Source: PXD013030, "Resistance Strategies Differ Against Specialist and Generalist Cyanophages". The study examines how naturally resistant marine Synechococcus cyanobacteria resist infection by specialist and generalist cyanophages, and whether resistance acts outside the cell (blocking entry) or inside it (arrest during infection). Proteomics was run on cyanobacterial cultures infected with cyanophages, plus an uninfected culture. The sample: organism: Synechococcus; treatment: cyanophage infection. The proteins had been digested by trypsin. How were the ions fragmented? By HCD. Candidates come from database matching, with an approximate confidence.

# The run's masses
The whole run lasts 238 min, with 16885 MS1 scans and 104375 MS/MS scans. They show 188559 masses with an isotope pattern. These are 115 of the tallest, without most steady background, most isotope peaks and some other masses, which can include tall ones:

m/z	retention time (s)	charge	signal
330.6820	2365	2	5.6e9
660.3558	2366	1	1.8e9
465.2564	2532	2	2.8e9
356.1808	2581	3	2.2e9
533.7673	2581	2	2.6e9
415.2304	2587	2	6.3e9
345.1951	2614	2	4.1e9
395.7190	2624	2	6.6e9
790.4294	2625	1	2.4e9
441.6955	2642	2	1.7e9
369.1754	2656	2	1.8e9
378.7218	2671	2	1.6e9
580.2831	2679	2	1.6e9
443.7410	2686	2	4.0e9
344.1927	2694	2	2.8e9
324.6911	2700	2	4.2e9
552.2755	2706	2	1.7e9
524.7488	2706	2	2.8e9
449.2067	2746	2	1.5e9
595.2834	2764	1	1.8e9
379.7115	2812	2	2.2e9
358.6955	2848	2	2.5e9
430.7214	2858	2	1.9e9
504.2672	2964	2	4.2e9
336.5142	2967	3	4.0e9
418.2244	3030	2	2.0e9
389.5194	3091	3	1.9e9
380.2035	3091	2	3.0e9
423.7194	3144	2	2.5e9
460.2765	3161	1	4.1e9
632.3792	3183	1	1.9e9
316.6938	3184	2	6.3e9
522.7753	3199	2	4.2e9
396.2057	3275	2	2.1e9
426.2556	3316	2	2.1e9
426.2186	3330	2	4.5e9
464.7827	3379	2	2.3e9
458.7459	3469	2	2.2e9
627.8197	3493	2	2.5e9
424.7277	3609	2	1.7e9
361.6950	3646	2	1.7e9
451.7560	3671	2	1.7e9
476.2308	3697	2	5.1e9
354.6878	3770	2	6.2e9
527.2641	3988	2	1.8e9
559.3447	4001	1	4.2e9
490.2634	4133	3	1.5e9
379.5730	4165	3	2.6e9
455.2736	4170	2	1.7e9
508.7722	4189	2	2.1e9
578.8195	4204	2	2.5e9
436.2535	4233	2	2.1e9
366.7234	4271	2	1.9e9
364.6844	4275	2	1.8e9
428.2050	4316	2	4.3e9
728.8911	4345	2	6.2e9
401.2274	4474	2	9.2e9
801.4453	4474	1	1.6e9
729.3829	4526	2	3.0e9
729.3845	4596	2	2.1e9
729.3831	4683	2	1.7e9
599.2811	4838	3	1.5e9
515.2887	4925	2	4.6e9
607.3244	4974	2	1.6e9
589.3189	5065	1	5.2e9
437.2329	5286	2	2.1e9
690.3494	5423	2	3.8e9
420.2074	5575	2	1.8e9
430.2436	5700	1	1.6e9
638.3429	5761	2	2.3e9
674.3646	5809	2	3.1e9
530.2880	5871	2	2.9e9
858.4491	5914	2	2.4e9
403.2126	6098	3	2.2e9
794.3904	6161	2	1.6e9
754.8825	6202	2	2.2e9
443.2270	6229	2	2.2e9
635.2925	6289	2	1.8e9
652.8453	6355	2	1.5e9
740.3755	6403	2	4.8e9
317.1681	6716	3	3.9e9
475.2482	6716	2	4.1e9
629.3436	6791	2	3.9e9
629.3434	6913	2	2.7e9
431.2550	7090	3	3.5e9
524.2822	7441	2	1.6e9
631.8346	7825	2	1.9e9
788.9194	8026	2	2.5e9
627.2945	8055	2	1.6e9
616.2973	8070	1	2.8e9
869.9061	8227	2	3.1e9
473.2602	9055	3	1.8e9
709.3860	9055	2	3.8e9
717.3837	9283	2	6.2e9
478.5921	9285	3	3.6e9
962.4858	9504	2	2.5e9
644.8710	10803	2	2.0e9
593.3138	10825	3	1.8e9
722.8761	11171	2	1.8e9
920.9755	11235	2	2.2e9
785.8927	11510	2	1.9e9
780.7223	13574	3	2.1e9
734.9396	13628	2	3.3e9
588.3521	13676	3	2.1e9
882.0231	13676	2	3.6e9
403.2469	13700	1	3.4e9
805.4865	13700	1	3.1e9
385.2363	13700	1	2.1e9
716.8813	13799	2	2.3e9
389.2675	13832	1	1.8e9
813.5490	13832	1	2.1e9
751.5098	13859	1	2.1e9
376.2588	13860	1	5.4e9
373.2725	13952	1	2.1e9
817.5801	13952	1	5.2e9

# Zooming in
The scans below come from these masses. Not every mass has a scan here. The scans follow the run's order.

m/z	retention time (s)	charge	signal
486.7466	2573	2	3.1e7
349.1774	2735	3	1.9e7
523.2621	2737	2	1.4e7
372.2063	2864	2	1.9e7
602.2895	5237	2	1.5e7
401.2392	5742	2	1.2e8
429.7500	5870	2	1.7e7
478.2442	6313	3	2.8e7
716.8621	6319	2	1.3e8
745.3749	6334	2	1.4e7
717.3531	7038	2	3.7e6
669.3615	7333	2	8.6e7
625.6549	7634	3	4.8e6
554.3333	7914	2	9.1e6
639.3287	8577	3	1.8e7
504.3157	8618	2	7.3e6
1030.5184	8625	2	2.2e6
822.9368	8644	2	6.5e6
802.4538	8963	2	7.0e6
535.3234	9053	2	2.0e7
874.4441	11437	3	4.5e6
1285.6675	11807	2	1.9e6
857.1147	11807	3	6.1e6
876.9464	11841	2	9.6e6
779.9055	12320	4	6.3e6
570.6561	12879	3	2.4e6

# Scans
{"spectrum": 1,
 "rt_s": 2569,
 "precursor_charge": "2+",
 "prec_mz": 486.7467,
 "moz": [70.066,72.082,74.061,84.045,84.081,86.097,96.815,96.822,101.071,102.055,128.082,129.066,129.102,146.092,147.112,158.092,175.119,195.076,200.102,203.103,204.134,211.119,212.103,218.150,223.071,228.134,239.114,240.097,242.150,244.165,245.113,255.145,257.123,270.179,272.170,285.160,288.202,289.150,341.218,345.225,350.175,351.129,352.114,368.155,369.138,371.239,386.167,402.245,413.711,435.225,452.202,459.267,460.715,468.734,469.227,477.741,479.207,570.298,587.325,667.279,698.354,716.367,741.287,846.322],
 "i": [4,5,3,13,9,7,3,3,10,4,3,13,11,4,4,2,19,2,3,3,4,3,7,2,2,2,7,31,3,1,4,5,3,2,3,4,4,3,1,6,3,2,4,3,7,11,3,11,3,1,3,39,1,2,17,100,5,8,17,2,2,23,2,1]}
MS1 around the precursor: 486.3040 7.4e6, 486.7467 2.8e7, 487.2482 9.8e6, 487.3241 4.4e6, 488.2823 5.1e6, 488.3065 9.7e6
First choice: QQEQGGGIR
Confidence in the match: 99%
Peak labels:
- 175.119: y1 +R
- 288.202: y2 +I
- 345.225: y3 +G
- 402.245: y4 +G
- 459.267: y5 +G
- 587.325: y6 +Q
- 716.367: y7 +E
- 257.123: b2 +QQ
- 386.167: b3 +E
- 158.092: y1-NH3
- 570.298: y6-NH3
- 698.354: y7-H2O
- 350.175: y7-NH3^2
- 413.711: y8-H2O^2
- 239.114: b2-H2O
- 240.097: b2-NH3
- 368.155: b3-H2O
- 369.138: b3-NH3
- 667.279: b7-H2O
- 101.071: a1
- 477.741: prec-H2O^2
- 228.134: internal GGI
- 84.045: imm(E-H2O)
- 86.097: imm(L/I)
- 102.055: imm(E)

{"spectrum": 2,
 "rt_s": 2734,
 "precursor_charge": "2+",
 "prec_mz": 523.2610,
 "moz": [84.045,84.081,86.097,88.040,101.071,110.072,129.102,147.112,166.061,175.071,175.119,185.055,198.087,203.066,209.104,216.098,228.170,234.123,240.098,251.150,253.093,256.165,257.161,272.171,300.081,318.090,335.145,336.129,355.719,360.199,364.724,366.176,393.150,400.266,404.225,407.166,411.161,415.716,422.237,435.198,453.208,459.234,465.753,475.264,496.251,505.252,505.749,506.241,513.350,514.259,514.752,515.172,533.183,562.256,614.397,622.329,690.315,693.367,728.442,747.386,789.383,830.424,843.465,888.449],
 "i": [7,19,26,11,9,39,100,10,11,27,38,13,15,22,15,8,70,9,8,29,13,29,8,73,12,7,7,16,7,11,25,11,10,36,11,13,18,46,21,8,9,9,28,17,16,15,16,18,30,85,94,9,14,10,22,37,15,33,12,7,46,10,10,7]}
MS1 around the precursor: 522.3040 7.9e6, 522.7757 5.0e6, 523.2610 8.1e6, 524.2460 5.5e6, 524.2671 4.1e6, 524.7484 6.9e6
First choice: QSHAFAAASR
Confidence in the match: 99%
Peak labels:
- 175.119: y1 +R
- 404.225: y4 +AAS
- 475.264: y5 +A
- 622.329: y6 +F
- 693.367: y7 +A
- 830.424: y8 +H
- 415.716: y8^2
- 459.234: y9^2 +S
- 216.098: b2 +QS
- 198.087: b2-H2O
- 335.145: b3-H2O
- 336.129: b3-NH3
- 407.166: b4-NH3
- 101.071: a1
- 514.259: prec-H2O^2
- 514.752: prec-NH3^2
- 84.045: imm(Q-NH3)
- 110.072: imm(H)

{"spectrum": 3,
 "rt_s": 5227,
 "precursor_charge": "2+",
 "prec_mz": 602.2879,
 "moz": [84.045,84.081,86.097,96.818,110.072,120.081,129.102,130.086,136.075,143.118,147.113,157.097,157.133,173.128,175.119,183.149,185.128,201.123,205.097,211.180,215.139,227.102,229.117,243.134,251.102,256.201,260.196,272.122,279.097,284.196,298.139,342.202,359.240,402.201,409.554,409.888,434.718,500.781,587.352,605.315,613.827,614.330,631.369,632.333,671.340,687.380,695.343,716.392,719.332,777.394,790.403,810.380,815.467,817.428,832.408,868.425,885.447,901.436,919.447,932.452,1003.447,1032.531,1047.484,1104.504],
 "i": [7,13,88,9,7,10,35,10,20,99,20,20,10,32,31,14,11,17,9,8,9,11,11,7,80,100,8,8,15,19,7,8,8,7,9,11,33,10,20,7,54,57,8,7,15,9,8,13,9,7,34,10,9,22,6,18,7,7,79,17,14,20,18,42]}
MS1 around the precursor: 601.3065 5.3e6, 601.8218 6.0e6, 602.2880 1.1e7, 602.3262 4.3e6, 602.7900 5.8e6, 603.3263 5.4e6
First choice: VGDDGEEELIK
Confidence in the match: 99%
Peak labels:
- 147.113: y1 +K
- 260.196: y2 +I
- 631.369: y5 +EEL
- 817.428: y7 +GE
- 932.452: y8 +D
- 1047.484: y9 +D
- 1104.504: y10 +G
- 157.097: b2 +VG
- 272.122: b3 +D
- 130.086: y1-NH3
- 129.102: a2
- 84.045: imm(E-H2O)
- 84.081: imm(K-NH3)
- 86.097: imm(L/I)

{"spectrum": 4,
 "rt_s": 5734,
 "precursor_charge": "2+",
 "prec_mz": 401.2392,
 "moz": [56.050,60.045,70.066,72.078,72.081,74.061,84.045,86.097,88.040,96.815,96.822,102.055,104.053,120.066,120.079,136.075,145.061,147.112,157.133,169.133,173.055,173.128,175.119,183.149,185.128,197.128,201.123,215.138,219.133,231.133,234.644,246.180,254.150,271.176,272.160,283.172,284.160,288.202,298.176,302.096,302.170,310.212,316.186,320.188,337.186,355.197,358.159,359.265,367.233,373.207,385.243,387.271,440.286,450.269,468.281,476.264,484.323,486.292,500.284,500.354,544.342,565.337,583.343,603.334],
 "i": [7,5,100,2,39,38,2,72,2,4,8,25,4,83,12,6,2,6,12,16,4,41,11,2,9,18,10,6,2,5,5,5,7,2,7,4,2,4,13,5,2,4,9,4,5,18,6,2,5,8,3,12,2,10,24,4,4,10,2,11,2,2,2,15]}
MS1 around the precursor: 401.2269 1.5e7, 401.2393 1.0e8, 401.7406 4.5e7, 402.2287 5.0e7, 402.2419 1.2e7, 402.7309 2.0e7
First choice: IASITPVT
Confidence in the match: 99%
Peak labels:
- 120.066: y1 +T
- 219.133: y2 +V
- 316.186: y3 +P
- 185.128: b2 +IA
- 272.160: b3 +S
- 385.243: b4 +I
- 486.292: b5 +T
- 583.343: b6 +P
- 102.055: y1-H2O
- 201.123: y2-H2O
- 298.176: y3-H2O
- 254.150: b3-H2O
- 367.233: b4-H2O
- 468.281: b5-H2O
- 565.337: b6-H2O
- 157.133: a2
- 169.133: internal PV-CO
- 197.128: internal PV
- 215.138: internal IT
- 284.160: internal SIT-H2O
- 302.170: internal SIT
- 373.207: internal ASIT
- 60.045: imm(S)
- 70.066: imm(P)
- 72.081: imm(V)
- 74.061: imm(T)
- 86.097: imm(L/I)

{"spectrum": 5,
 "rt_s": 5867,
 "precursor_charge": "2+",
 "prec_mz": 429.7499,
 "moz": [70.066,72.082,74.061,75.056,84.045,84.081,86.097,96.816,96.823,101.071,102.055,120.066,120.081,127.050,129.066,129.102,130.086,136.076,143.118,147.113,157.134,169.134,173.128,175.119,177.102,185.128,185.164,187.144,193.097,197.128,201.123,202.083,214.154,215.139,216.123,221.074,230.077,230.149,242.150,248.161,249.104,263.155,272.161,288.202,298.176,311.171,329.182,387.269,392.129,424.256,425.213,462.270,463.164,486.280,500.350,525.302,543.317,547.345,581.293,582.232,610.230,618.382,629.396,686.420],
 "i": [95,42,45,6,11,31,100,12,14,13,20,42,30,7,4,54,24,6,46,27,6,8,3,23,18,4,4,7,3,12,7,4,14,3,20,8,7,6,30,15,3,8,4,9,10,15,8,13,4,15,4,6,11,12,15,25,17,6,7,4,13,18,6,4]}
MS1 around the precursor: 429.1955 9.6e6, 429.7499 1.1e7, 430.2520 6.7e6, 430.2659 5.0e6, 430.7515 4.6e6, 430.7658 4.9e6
First choice: (cam)-IASITPVT
Confidence in the match: 30%
Competing matches: anything else, probability 70%
Peak labels:
- 120.066: y1 +T
- 242.150: b2 +(cam)-IA
- 329.182: b3 +S
- 543.317: b5 +IT
- 102.055: y1-H2O
- 201.123: y2-H2O
- 298.176: y3-H2O
- 311.171: b3-H2O
- 424.256: b4-H2O
- 525.302: b5-H2O
- 143.118: a1
- 214.154: a2
- 169.134: internal PV-CO
- 187.144: internal IT-CO
- 197.128: internal PV
- 215.139: internal IT
- 272.161: internal ASI
- 70.066: imm(P)
- 72.082: imm(V)
- 74.061: imm(T)
- 86.097: imm(L/I)

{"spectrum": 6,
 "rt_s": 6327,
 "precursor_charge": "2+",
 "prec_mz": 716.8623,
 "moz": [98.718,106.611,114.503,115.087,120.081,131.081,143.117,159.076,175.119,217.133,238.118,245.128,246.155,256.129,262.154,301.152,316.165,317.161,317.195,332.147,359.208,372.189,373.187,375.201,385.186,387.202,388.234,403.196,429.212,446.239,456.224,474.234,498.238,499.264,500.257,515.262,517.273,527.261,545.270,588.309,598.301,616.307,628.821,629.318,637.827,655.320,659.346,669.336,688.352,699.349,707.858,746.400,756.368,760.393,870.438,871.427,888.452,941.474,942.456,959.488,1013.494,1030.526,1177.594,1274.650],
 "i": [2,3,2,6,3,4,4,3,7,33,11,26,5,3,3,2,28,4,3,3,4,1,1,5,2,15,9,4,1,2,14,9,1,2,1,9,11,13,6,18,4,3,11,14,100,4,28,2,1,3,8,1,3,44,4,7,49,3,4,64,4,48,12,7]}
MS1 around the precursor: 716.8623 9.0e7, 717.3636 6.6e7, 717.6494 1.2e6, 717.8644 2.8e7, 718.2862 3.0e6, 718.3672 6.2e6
First choice: GTPFAAQTAAEAAAR
Confidence in the match: 99%
Peak labels:
- 175.119: y1 +R
- 246.155: y2 +A
- 317.195: y3 +A
- 517.273: y5 +EA
- 588.309: y6 +A
- 659.346: y7 +A
- 760.393: y8 +T
- 888.452: y9 +Q
- 959.488: y10 +A
- 1030.526: y11 +A
- 1177.594: y12 +F
- 1274.650: y13 +P
- 637.827: y13^2
- 688.352: y14^2 +T
- 159.076: b2 +GT
- 256.129: b3 +P
- 403.196: b4 +F
- 474.234: b5 +A
- 545.270: b6 +A
- 499.264: y5-H2O
- 372.189: y8-NH3^2
- 870.438: y9-H2O
- 871.427: y9-NH3
- 941.474: y10-H2O
- 942.456: y10-NH3
- 1013.494: y11-NH3
- 628.821: y13-H2O^2
- 629.318: y13-NH3^2
- 238.118: b3-H2O
- 385.186: b4-H2O
- 456.224: b5-H2O
- 527.261: b6-H2O
- 655.320: b7-H2O
- 756.368: b8-H2O
- 131.081: a2
- 375.201: a4
- 446.239: a5
- 707.858: prec-H2O^2
- 217.133: internal PF-CO
- 245.128: internal PF
- 301.152: internal AQT
- 316.165: internal PFA
- 387.202: internal PFAA
- 515.262: internal PFAAQ
- 616.307: internal PFAAQT
- 120.081: imm(F)

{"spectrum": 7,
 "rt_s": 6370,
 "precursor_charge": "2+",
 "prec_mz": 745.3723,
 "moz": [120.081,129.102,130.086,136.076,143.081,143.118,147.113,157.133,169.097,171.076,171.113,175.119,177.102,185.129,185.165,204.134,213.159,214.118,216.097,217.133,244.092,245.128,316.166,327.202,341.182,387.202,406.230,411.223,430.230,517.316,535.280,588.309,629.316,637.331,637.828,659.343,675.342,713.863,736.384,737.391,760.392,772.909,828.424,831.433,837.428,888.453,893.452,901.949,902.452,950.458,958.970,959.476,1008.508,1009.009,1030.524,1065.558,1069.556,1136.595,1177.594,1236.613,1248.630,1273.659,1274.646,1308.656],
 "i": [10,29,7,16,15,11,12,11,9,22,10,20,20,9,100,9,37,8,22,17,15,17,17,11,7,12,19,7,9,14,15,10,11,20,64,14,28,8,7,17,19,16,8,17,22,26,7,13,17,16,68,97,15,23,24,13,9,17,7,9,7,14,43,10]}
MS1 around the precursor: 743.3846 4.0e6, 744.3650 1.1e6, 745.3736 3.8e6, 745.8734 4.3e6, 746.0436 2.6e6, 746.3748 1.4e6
Relative to scan 6, this peptide measures about 57.02 Da heavier. The peaks in common include that scan's y6, y7, y8, y9, y11, y12, y13 and y13^2. Moved by the same mass: that scan's b2 to 216.097.
First choice: (cam)-GTPFAAQTAAEAAAR
Confidence in the match: 65%
Competing matches: anything else, probability 35%
Peak labels:
- 175.119: y1 +R
- 588.309: y6
- 659.343: y7 +A
- 760.392: y8 +T
- 888.453: y9 +Q
- 1030.524: y11 +AA
- 1177.594: y12 +F
- 1274.646: y13 +P
- 637.828: y13^2
- 216.097: b2 +(cam)-GT
- 629.316: y13-NH3^2
- 214.118: internal AAA
- 316.166: internal PFA
- 387.202: internal PFAA
- 120.081: imm(F)

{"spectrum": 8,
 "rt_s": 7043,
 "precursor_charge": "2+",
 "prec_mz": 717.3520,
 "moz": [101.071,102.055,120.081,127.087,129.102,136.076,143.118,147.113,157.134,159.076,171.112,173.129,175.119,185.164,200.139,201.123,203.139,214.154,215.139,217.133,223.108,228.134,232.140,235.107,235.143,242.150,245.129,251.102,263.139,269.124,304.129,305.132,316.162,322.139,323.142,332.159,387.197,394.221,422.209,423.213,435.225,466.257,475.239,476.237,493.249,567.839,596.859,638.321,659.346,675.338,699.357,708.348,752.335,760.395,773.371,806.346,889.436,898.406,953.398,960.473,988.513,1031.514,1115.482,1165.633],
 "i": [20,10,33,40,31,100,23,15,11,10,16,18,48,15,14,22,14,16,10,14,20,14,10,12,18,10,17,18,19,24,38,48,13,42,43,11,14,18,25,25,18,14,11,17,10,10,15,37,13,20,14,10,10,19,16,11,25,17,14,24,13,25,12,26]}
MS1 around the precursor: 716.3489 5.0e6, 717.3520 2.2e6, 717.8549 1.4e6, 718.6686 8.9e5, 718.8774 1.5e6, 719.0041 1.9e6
Against scan 6, this peptide measures about 0.98 Da heavier. The peaks in common include scan 6's b2, y1, y7 and y8. Moved by the same mass, divided by the ion's charge: scan 6's y9 to 889.436, y10 to 960.473, y11 to 1031.514, y13^2 to 638.321.
First choice: GTPFAAQ(deam)TAAEAAAR
Confidence in the match: 99%
Peak labels:
- 175.119: y1 +R
- 659.346: y7
- 760.395: y8 +T
- 889.436: y9 +Q(deam)
- 960.473: y10 +A
- 1031.514: y11 +A
- 638.321: y13^2 +PF
- 159.076: b2 +GT
- 228.134: a3
- 708.348: prec-H2O^2
- 102.055: imm(E)
- 120.081: imm(F)

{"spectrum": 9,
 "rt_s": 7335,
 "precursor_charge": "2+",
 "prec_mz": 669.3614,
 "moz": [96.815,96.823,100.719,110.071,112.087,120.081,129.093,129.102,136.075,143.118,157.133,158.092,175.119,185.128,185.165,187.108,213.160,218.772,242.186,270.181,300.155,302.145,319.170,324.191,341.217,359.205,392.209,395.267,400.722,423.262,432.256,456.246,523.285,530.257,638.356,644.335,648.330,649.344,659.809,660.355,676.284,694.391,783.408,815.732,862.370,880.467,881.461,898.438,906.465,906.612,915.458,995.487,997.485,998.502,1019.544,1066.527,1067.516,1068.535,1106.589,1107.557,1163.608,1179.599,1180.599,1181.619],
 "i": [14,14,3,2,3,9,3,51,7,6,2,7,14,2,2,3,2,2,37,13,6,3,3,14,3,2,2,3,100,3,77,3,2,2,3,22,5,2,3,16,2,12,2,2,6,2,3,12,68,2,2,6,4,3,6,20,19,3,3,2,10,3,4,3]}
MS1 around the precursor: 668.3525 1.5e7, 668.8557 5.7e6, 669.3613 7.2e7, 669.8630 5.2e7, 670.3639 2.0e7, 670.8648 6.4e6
First choice: (pyro)-QVLVDRPDLSGR
Confidence in the match: 99%
Peak labels:
- 175.119: y1 +R
- 319.170: y3 +SG
- 432.256: y4 +L
- 644.335: y6 +PD
- 400.722: y7^2 +R
- 915.458: y8 +D
- 324.191: b3 +(pyro)-QVL
- 423.262: b4 +V
- 694.391: b6 +DR
- 906.465: b8 +PD
- 1019.544: b9 +L
- 1106.589: b10 +S
- 1163.608: b11 +G
- 158.092: y1-NH3
- 302.145: y3-NH3
- 530.257: y5-NH3
- 783.408: y7-NH3
- 392.209: y7-NH3^2
- 898.438: y8-NH3
- 395.267: a4
- 660.355: prec-H2O^2
- 185.165: internal VL-CO
- 213.160: internal VL
- 112.087: imm(R-NH3)

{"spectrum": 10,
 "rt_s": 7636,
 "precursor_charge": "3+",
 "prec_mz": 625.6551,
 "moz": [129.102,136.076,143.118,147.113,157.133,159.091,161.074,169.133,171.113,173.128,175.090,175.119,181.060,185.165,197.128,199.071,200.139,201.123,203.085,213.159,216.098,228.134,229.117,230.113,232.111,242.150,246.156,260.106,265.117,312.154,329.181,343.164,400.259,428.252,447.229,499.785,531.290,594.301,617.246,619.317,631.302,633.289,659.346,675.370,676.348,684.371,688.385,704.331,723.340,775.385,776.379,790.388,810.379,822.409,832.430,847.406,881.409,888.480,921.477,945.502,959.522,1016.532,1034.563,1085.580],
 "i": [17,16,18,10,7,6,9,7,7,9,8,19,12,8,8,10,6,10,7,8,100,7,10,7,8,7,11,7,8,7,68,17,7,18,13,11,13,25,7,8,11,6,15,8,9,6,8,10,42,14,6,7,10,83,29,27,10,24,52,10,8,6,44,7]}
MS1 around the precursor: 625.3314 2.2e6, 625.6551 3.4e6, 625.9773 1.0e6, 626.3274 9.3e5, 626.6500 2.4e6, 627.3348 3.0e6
First choice: (cam)-LGDHPVVGPVGMQELNR
Confidence in the match: 70%
Competing matches: LGDH(cam)PVVGPVGMQELNR, probability 5%; anything else, probability 25%
These differ only in where the modification sits.
Peak labels (top candidate):
- 175.119: y1 +R
- 531.290: y4 +ELN
- 659.346: y5 +Q
- 790.388: y6 +M
- 847.406: y7 +G
- 171.113: b1 +(cam)-L
- 228.134: b2 +G
- 343.164: b3 +D
- 676.348: b6 +HPV
- 832.430: b8 +VG
- 1085.580: b11 +PVG
- 143.118: a1
- 200.139: a2

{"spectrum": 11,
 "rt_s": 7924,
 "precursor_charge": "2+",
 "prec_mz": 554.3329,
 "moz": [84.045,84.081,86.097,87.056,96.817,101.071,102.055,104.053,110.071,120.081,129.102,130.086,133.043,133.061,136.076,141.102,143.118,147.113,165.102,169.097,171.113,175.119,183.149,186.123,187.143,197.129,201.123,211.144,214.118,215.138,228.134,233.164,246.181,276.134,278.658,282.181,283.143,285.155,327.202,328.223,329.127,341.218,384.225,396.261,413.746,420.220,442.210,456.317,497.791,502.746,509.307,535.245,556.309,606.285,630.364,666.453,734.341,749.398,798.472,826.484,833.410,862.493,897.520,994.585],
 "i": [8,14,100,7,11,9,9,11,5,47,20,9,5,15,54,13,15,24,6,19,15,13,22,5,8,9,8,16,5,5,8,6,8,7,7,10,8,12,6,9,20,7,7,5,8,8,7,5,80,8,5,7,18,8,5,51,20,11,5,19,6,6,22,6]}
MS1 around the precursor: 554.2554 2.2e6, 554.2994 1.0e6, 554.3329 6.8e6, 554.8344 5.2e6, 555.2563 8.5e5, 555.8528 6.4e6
First choice: LPAC(cam)PPLLVK
Confidence in the match: 99%
Peak labels:
- 147.113: y1 +K
- 246.181: y2 +V
- 666.453: y6
- 826.484: y7 +C(cam)
- 413.746: y7^2
- 897.520: y8 +A
- 497.791: y9^2 +P
- 211.144: b2 +LP
- 282.181: b3 +A
- 442.210: b4 +C(cam)
- 749.398: b7 +PPL
- 129.102: y1-H2O
- 130.086: y1-NH3
- 183.149: a2
- 141.102: internal PA-CO
- 169.097: internal PA
- 329.127: internal PAC(cam)
- 84.081: imm(K-NH3)
- 86.097: imm(L/I)
- 133.043: imm(C(cam))

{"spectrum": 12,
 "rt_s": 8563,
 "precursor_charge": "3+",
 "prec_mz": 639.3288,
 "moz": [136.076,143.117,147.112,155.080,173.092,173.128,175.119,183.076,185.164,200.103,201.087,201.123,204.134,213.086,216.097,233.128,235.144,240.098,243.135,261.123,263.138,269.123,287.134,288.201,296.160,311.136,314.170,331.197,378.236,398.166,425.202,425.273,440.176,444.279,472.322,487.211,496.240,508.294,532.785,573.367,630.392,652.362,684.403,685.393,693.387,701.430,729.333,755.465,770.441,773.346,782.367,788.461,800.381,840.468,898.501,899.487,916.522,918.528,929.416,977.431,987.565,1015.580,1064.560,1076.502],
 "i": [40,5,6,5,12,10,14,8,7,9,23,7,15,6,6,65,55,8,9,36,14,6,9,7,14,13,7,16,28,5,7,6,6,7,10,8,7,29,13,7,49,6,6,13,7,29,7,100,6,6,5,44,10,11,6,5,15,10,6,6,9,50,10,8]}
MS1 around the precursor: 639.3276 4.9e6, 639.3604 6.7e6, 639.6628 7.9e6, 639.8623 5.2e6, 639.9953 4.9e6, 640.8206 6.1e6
First choice: EALEASQAEAQSAGTALLR
Confidence in the match: 99%
Peak labels:
- 175.119: y1 +R
- 288.201: y2 +L
- 472.322: y4 +AL
- 573.367: y5 +T
- 630.392: y6 +G
- 701.430: y7 +A
- 788.461: y8 +S
- 916.522: y9 +Q
- 987.565: y10 +A
- 201.087: b2 +EA
- 314.170: b3 +L
- 729.333: b7
- 800.381: b8 +A
- 929.416: b9 +E
- 684.403: y7-NH3
- 770.441: y8-H2O
- 898.501: y9-H2O
- 899.487: y9-NH3
- 183.076: b2-H2O
- 296.160: b3-H2O
- 425.202: b4-H2O
- 496.240: b5-H2O
- 782.367: b8-H2O
- 173.092: a2
- 216.097: internal SAG
- 269.123: internal ASQ-H2O
- 287.134: internal ASQ

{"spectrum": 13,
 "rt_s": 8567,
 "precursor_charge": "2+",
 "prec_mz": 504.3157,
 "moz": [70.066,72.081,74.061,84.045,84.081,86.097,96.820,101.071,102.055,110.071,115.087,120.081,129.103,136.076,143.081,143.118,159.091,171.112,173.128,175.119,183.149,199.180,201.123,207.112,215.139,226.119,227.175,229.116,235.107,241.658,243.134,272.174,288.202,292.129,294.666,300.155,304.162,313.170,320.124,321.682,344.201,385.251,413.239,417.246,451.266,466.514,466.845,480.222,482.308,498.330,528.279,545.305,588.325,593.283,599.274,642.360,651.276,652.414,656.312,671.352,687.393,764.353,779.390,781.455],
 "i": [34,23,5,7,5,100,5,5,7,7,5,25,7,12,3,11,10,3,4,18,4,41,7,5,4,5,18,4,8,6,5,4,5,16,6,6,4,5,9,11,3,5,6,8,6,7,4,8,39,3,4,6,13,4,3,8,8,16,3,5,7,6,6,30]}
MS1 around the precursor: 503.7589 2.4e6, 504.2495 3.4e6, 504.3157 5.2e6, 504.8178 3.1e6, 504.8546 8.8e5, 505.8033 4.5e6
First choice: LLEGLPPIR
Confidence in the match: 99%
Peak labels:
- 175.119: y1 +R
- 288.202: y2 +I
- 385.251: y3 +P
- 482.308: y4 +P
- 241.658: y4^2
- 652.414: y6 +GL
- 781.455: y7 +E
- 227.175: b2 +LL
- 413.239: b4 +EG
- 199.180: a2
- 143.118: internal GL-CO
- 171.112: internal GL
- 215.139: internal LE-CO
- 243.134: internal LE
- 300.155: internal LEG
- 70.066: imm(P)
- 84.045: imm(E-H2O)
- 86.097: imm(L/I)
- 102.055: imm(E)

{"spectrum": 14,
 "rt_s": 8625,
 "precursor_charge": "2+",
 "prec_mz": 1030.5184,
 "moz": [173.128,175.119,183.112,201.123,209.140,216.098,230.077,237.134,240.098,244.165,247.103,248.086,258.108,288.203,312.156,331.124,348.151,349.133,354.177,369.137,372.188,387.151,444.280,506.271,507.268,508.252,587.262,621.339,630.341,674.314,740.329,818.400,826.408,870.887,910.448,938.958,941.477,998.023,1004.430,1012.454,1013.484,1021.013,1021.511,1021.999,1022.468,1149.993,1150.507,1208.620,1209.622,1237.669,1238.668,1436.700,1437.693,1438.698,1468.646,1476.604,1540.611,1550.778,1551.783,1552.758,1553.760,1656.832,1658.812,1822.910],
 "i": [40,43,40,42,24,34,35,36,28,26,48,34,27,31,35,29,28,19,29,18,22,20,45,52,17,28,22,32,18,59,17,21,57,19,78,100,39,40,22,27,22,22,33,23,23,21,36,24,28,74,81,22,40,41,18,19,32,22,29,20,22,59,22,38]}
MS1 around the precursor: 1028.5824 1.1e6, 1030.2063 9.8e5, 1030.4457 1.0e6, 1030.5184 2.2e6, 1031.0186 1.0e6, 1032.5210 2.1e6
First choice: HVDGVIGNSSSGLTEVPSFR selected as M+2
Confidence in the match: 90%
Peak labels:
- 175.119: y1 +R
- 506.271: y4 +PSF
- 1437.693: y14
- 1550.778: y15 +I
- 237.134: b2 +HV
- 508.252: b5 +DGV
- 621.339: b6 +I
- 1552.758: b16
- 818.400: y7-NH3
- 209.140: a2
- 1438.698: y14 M+1
- 1551.783: y15 M+1
- 1553.760: b16 M+1

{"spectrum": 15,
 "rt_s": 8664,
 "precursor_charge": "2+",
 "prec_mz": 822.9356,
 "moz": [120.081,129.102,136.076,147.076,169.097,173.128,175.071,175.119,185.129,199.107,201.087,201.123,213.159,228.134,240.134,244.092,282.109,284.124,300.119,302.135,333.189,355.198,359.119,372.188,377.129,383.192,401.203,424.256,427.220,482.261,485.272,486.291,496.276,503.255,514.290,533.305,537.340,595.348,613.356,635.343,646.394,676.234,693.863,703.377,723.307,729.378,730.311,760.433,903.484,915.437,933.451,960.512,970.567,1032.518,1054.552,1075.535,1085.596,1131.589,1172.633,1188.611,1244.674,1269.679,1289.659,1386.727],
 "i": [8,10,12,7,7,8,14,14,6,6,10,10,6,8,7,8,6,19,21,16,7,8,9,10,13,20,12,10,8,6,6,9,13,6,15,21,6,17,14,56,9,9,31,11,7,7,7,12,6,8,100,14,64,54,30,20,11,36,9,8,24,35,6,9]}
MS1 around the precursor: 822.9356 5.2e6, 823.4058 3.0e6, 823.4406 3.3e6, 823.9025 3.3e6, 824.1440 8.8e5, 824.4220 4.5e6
First choice: AETVLVVPLTSDTDGK
Confidence in the match: 90%
Peak labels:
- 933.451: y9
- 1032.518: y10 +V
- 1131.589: y11 +V
- 1244.674: y12 +L
- 201.087: b2 +AE
- 302.135: b3 +T
- 401.203: b4 +V
- 514.290: b5 +L
- 613.356: b6 +V
- 129.102: y1-H2O
- 915.437: y9-H2O
- 284.124: b3-H2O
- 383.192: b4-H2O
- 496.276: b5-H2O
- 595.348: b6-H2O
- 486.291: a5
Another precursor seems to contribute: SSSDPSDPLNISLSAR (2+), giving b2 175.071, y1 175.119, y3 333.189, b4 377.129, y5 533.305, y7 760.433, y9 970.567, y10 1085.596, y11 1172.633, y12 1269.679

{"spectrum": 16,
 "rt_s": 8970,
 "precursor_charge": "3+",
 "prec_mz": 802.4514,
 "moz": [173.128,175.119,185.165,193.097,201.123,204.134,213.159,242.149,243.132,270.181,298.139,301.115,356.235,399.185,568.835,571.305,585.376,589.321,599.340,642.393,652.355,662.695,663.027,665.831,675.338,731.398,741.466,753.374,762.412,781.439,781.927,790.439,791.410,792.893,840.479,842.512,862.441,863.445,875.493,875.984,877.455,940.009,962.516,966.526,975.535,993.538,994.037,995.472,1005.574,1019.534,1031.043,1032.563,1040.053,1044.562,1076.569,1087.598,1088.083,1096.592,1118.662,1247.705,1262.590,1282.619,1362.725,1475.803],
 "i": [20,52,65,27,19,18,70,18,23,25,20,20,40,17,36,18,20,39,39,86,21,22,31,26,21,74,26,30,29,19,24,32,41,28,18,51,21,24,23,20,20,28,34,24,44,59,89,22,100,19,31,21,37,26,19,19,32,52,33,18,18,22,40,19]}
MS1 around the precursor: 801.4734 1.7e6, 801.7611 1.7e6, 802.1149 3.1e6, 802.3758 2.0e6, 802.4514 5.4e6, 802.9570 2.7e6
First choice: LVIEAEAVGVTADGRPDGRPLLR selected as M+1
Confidence in the match: 90%
Peak labels:
- 175.119: y1 +R
- 356.235: y6^2
- 568.835: y10^2
- 790.439: y15^2
- 875.493: y17^2 +AV
- 940.009: y18^2 +E
- 975.535: y19^2 +A
- 1040.053: y20^2 +E
- 1096.592: y21^2 +I
- 731.398: y21^3
- 213.159: b2 +LV
- 1118.662: y10-H2O
- 781.439: y15-H2O^2
- 781.927: y15-NH3^2
- 966.526: y19-H2O^2
- 1031.043: y20-H2O^2
- 1087.598: y21-H2O^2
- 1088.083: y21-NH3^2
- 185.165: a2

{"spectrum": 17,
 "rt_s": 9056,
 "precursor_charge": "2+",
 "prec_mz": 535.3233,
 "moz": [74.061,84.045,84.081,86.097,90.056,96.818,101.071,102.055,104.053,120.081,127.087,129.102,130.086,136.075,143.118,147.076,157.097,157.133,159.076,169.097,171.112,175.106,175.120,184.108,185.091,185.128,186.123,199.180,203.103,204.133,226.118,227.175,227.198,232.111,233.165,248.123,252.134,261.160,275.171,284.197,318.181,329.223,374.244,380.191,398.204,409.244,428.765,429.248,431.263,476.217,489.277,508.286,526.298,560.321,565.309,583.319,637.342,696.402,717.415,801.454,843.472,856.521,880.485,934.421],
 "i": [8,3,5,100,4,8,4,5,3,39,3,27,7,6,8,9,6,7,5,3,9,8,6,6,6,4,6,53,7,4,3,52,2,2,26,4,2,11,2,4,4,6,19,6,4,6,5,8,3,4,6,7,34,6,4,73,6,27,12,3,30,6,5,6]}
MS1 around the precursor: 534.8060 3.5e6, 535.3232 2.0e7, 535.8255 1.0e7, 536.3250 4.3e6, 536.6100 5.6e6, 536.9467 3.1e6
First choice: LLFLGPPGAGK
Confidence in the match: 99%
Peak labels:
- 204.133: y2 +GK
- 275.171: y3 +A
- 429.248: y5 +PG
- 526.298: y6 +P
- 583.319: y7 +G
- 696.402: y8 +L
- 843.472: y9 +F
- 227.175: b2 +LL
- 374.244: b3 +F
- 129.102: y1-H2O
- 130.086: y1-NH3
- 186.123: y2-H2O
- 199.180: a2
- 143.118: internal LG-CO
- 171.112: internal LG
- 226.118: internal PGA
- 233.165: internal LF-CO
- 252.134: internal GPP
- 261.160: internal LF
- 318.181: internal FLG
- 380.191: internal PPGAG
- 431.263: internal LFLG
- 84.081: imm(K-NH3)
- 86.097: imm(L/I)
- 120.081: imm(F)

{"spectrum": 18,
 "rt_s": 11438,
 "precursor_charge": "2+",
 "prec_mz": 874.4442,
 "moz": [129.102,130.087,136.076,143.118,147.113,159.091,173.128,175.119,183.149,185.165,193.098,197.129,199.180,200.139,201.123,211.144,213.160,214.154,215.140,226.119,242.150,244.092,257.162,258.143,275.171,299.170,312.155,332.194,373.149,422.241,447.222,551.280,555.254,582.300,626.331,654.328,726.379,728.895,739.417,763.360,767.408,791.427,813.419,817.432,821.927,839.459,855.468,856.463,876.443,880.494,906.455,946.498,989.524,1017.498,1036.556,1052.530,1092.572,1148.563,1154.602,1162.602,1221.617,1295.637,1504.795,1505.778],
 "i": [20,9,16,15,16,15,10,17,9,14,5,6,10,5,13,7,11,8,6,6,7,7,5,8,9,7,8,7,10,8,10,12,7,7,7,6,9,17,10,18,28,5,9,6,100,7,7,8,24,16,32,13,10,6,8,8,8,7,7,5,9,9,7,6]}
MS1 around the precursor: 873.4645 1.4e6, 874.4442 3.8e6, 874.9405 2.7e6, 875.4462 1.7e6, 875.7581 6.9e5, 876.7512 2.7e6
First choice: unassigned

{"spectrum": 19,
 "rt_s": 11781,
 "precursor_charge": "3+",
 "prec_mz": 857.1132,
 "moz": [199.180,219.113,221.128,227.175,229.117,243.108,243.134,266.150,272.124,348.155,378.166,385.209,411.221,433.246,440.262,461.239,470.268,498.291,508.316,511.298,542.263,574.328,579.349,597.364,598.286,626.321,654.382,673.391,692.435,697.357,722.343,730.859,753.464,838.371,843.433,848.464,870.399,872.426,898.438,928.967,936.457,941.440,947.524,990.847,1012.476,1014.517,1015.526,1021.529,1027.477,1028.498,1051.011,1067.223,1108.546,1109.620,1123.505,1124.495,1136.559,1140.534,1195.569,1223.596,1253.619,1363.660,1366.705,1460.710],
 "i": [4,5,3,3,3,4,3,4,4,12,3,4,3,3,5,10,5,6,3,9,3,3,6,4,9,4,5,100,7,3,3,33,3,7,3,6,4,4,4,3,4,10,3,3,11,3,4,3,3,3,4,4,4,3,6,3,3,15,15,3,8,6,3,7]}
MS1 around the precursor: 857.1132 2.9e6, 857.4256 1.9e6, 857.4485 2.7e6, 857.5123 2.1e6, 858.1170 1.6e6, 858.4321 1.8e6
First choice: GVDLLVGVLDQPPAPAESNADAPAPR
Confidence in the match: 99%
Peak labels:
- 440.262: y4
- 511.298: y5 +A
- 626.321: y6 +D
- 697.357: y7 +A
- 898.438: y9 +SN
- 1027.477: y10 +E
- 1195.569: y12 +PA
- 598.286: y12^2
- 1363.660: y14 +PA
- 1460.710: y15 +P
- 730.859: y15^2
- 272.124: b3 +GVD
- 385.209: b4 +L
- 498.291: b5 +L
- 597.364: b6 +V
- 654.382: b7 +G
- 1109.620: b11
- 722.343: y15-NH3^2
- 579.349: b6-H2O
- 266.150: internal PPA
Another precursor seems to contribute: FAELIQAADNVMTYK (2+), giving b2 219.113, b3 348.155, y3 411.221, b4 461.239, y4 542.263, y7 870.399, y8 941.440, y9 1012.476, y10 1140.534, y11 1253.619, y12 1366.705

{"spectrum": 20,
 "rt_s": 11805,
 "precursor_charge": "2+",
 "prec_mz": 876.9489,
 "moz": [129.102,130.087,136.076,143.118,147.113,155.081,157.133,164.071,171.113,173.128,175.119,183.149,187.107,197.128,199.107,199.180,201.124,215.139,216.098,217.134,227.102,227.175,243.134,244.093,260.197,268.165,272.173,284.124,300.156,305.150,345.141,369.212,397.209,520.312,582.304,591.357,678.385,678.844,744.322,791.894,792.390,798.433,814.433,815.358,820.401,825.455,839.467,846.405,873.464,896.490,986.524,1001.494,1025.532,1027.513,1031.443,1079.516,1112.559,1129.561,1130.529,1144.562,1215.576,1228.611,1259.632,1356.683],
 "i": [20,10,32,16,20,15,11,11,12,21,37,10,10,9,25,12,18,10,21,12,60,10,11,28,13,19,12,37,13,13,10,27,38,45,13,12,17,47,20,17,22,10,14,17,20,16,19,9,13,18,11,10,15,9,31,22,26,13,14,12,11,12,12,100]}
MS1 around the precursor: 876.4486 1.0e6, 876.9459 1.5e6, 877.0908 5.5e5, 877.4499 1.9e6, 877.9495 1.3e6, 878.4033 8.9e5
First choice: LGPEPFSEAFSAPYLK
Confidence in the match: 99%
Peak labels:
- 147.113: y1 +K
- 260.197: y2 +L
- 520.312: y4 +PY
- 591.357: y5 +A
- 678.385: y6 +S
- 825.455: y7 +F
- 896.490: y8 +A
- 1025.532: y9 +E
- 1112.559: y10 +S
- 1259.632: y11 +F
- 1356.683: y12 +P
- 678.844: y12^2
- 791.894: y14^2 +PE
- 820.401: y15^2 +G
- 171.113: b2 +LG
- 268.165: b3 +P
- 397.209: b4 +E
- 129.102: y1-H2O
- 130.087: y1-NH3
- 1215.576: b12-H2O
- 143.118: a2
- 369.212: a4
- 155.081: internal GP
- 199.107: internal PE-CO
- 227.102: internal PE
- 284.124: internal GPE
- 136.076: imm(Y)
- 792.390: y14^2 M+1

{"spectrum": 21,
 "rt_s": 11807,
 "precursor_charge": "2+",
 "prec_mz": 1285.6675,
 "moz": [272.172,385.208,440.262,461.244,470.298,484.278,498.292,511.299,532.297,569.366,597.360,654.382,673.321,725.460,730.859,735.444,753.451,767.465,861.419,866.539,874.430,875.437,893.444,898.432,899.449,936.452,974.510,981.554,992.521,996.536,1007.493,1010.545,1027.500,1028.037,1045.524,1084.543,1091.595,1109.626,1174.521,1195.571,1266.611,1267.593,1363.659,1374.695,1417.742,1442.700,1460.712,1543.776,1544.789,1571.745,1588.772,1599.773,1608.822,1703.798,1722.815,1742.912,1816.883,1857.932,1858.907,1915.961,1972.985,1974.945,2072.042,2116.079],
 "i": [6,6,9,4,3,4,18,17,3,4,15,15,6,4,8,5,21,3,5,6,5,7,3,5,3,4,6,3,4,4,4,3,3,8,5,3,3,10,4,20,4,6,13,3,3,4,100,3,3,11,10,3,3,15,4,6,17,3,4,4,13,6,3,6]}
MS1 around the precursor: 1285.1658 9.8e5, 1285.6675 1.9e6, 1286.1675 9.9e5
First choice: GVDLLVGVLDQPPAPAESNADAPAPR selected as M+1
Confidence in the match: 99%
Peak labels:
- 272.172: y2 +PR
- 440.262: y4 +PA
- 511.299: y5 +A
- 898.432: y9
- 1195.571: y12 +PAE
- 1266.611: y13 +A
- 1363.659: y14 +P
- 1460.712: y15 +P
- 730.859: y15^2
- 1588.772: y16 +Q
- 1703.798: y17 +D
- 1816.883: y18 +L
- 1915.961: y19 +V
- 1972.985: y20 +G
- 2072.042: y21 +V
- 385.208: b4
- 498.292: b5 +L
- 597.360: b6 +V
- 654.382: b7 +G
- 753.451: b8 +V
- 866.539: b9 +L
- 981.554: b10 +D
- 1109.626: b11 +Q
- 1442.700: y15-H2O
- 1571.745: y16-NH3
- 735.444: b8-H2O
- 470.298: a5
- 569.366: a6
- 725.460: a8

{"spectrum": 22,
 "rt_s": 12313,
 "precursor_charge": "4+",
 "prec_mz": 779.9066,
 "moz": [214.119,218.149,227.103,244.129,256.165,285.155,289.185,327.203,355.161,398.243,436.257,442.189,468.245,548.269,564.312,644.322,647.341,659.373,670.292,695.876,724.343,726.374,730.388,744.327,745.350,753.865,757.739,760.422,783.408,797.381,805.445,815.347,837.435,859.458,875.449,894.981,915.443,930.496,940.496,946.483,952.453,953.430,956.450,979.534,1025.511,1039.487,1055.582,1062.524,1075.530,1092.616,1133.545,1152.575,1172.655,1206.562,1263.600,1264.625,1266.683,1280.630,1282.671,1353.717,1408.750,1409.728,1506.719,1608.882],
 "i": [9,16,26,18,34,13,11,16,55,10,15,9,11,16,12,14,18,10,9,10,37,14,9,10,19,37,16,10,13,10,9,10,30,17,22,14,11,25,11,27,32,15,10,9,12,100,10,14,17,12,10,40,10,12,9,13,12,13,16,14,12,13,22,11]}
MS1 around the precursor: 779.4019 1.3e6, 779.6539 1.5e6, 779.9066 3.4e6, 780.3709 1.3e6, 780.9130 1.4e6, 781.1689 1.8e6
First choice: AAIAYGVHPVIGTTGLSPEQLSDLC(cam)QFAAK selected as M+2
Confidence in the match: 99%
Peak labels:
- 218.149: y2 +AK
- 289.185: y3 +A
- 436.257: y4 +F
- 564.312: y5 +Q
- 724.343: y6 +C(cam)
- 837.435: y7 +L
- 952.453: y8 +D
- 1039.487: y9 +S
- 1152.575: y10 +L
- 1280.630: y11 +Q
- 1506.719: y13 +PE
- 753.865: y13^2
- 797.381: y14^2 +S
- 256.165: b3 +AAI
- 327.203: b4 +A
- 783.408: b8
- 979.534: b10 +PV
- 1092.616: b11 +I
- 1408.750: b15
- 1608.882: b17 +LS
- 1263.600: y11-NH3
- 745.350: y13-NH3^2
- 695.876: b15-H2O^2
- 227.103: internal PE
- 355.161: internal PEQ
- 442.189: internal SPEQ
- 468.245: internal PEQL

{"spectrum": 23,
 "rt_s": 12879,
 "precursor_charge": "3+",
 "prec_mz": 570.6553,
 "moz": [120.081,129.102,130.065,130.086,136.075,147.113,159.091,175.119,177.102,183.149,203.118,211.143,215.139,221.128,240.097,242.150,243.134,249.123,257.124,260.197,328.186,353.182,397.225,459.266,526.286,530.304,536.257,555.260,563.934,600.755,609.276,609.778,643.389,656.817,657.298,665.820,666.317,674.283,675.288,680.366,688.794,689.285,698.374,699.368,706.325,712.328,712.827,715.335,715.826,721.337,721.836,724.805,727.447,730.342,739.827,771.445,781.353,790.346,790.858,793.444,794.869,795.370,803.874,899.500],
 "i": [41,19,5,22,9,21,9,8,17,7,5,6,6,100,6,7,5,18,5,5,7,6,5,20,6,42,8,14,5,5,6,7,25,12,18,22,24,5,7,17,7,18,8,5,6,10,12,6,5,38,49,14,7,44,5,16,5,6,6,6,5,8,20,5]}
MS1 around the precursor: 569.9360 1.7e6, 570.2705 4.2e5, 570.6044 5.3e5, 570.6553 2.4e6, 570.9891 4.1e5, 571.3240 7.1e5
First choice: PITVDATLQQLAGNLR
Confidence in the match: 99%
Peak labels:
- 175.119: y1 +R
- 459.266: y4 +GNL
- 530.304: y5 +A
- 643.389: y6 +L
- 771.445: y7 +Q
- 899.500: y8 +Q
- 211.143: b2 +PI
- 526.286: b5 +TVD
- 698.374: b7 +AT
- 680.366: b7-H2O
- 793.444: b8-H2O
- 183.149: a2

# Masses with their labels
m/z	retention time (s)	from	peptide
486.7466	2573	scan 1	QQEQGGGIR
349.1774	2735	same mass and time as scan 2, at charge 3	QSHAFAAASR
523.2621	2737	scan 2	QSHAFAAASR
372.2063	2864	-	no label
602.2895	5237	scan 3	VGDDGEEELIK
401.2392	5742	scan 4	IASITPVT
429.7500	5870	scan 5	(cam)-IASITPVT (only a guess)
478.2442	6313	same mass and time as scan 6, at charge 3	GTPFAAQTAAEAAAR
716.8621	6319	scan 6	GTPFAAQTAAEAAAR
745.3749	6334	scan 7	(cam)-GTPFAAQTAAEAAAR (uncertain)
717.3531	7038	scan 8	GTPFAAQ(deam)TAAEAAAR
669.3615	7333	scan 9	(pyro)-QVLVDRPDLSGR
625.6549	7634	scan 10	(cam)-LGDHPVVGPVGMQELNR (uncertain)
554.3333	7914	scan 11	LPAC(cam)PPLLVK
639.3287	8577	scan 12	EALEASQAEAQSAGTALLR
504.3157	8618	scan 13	LLEGLPPIR
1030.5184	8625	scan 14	HVDGVIGNSSSGLTEVPSFR selected as M+2
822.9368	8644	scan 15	AETVLVVPLTSDTDGK
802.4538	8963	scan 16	LVIEAEAVGVTADGRPDGRPLLR selected as M+1
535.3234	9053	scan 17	LLFLGPPGAGK
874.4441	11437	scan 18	no label
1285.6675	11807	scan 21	GVDLLVGVLDQPPAPAESNADAPAPR selected as M+1
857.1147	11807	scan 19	GVDLLVGVLDQPPAPAESNADAPAPR
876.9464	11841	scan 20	LGPEPFSEAFSAPYLK
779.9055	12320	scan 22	AAIAYGVHPVIGTTGLSPEQLSDLC(cam)QFAAK selected as M+2
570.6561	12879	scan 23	PITVDATLQQLAGNLR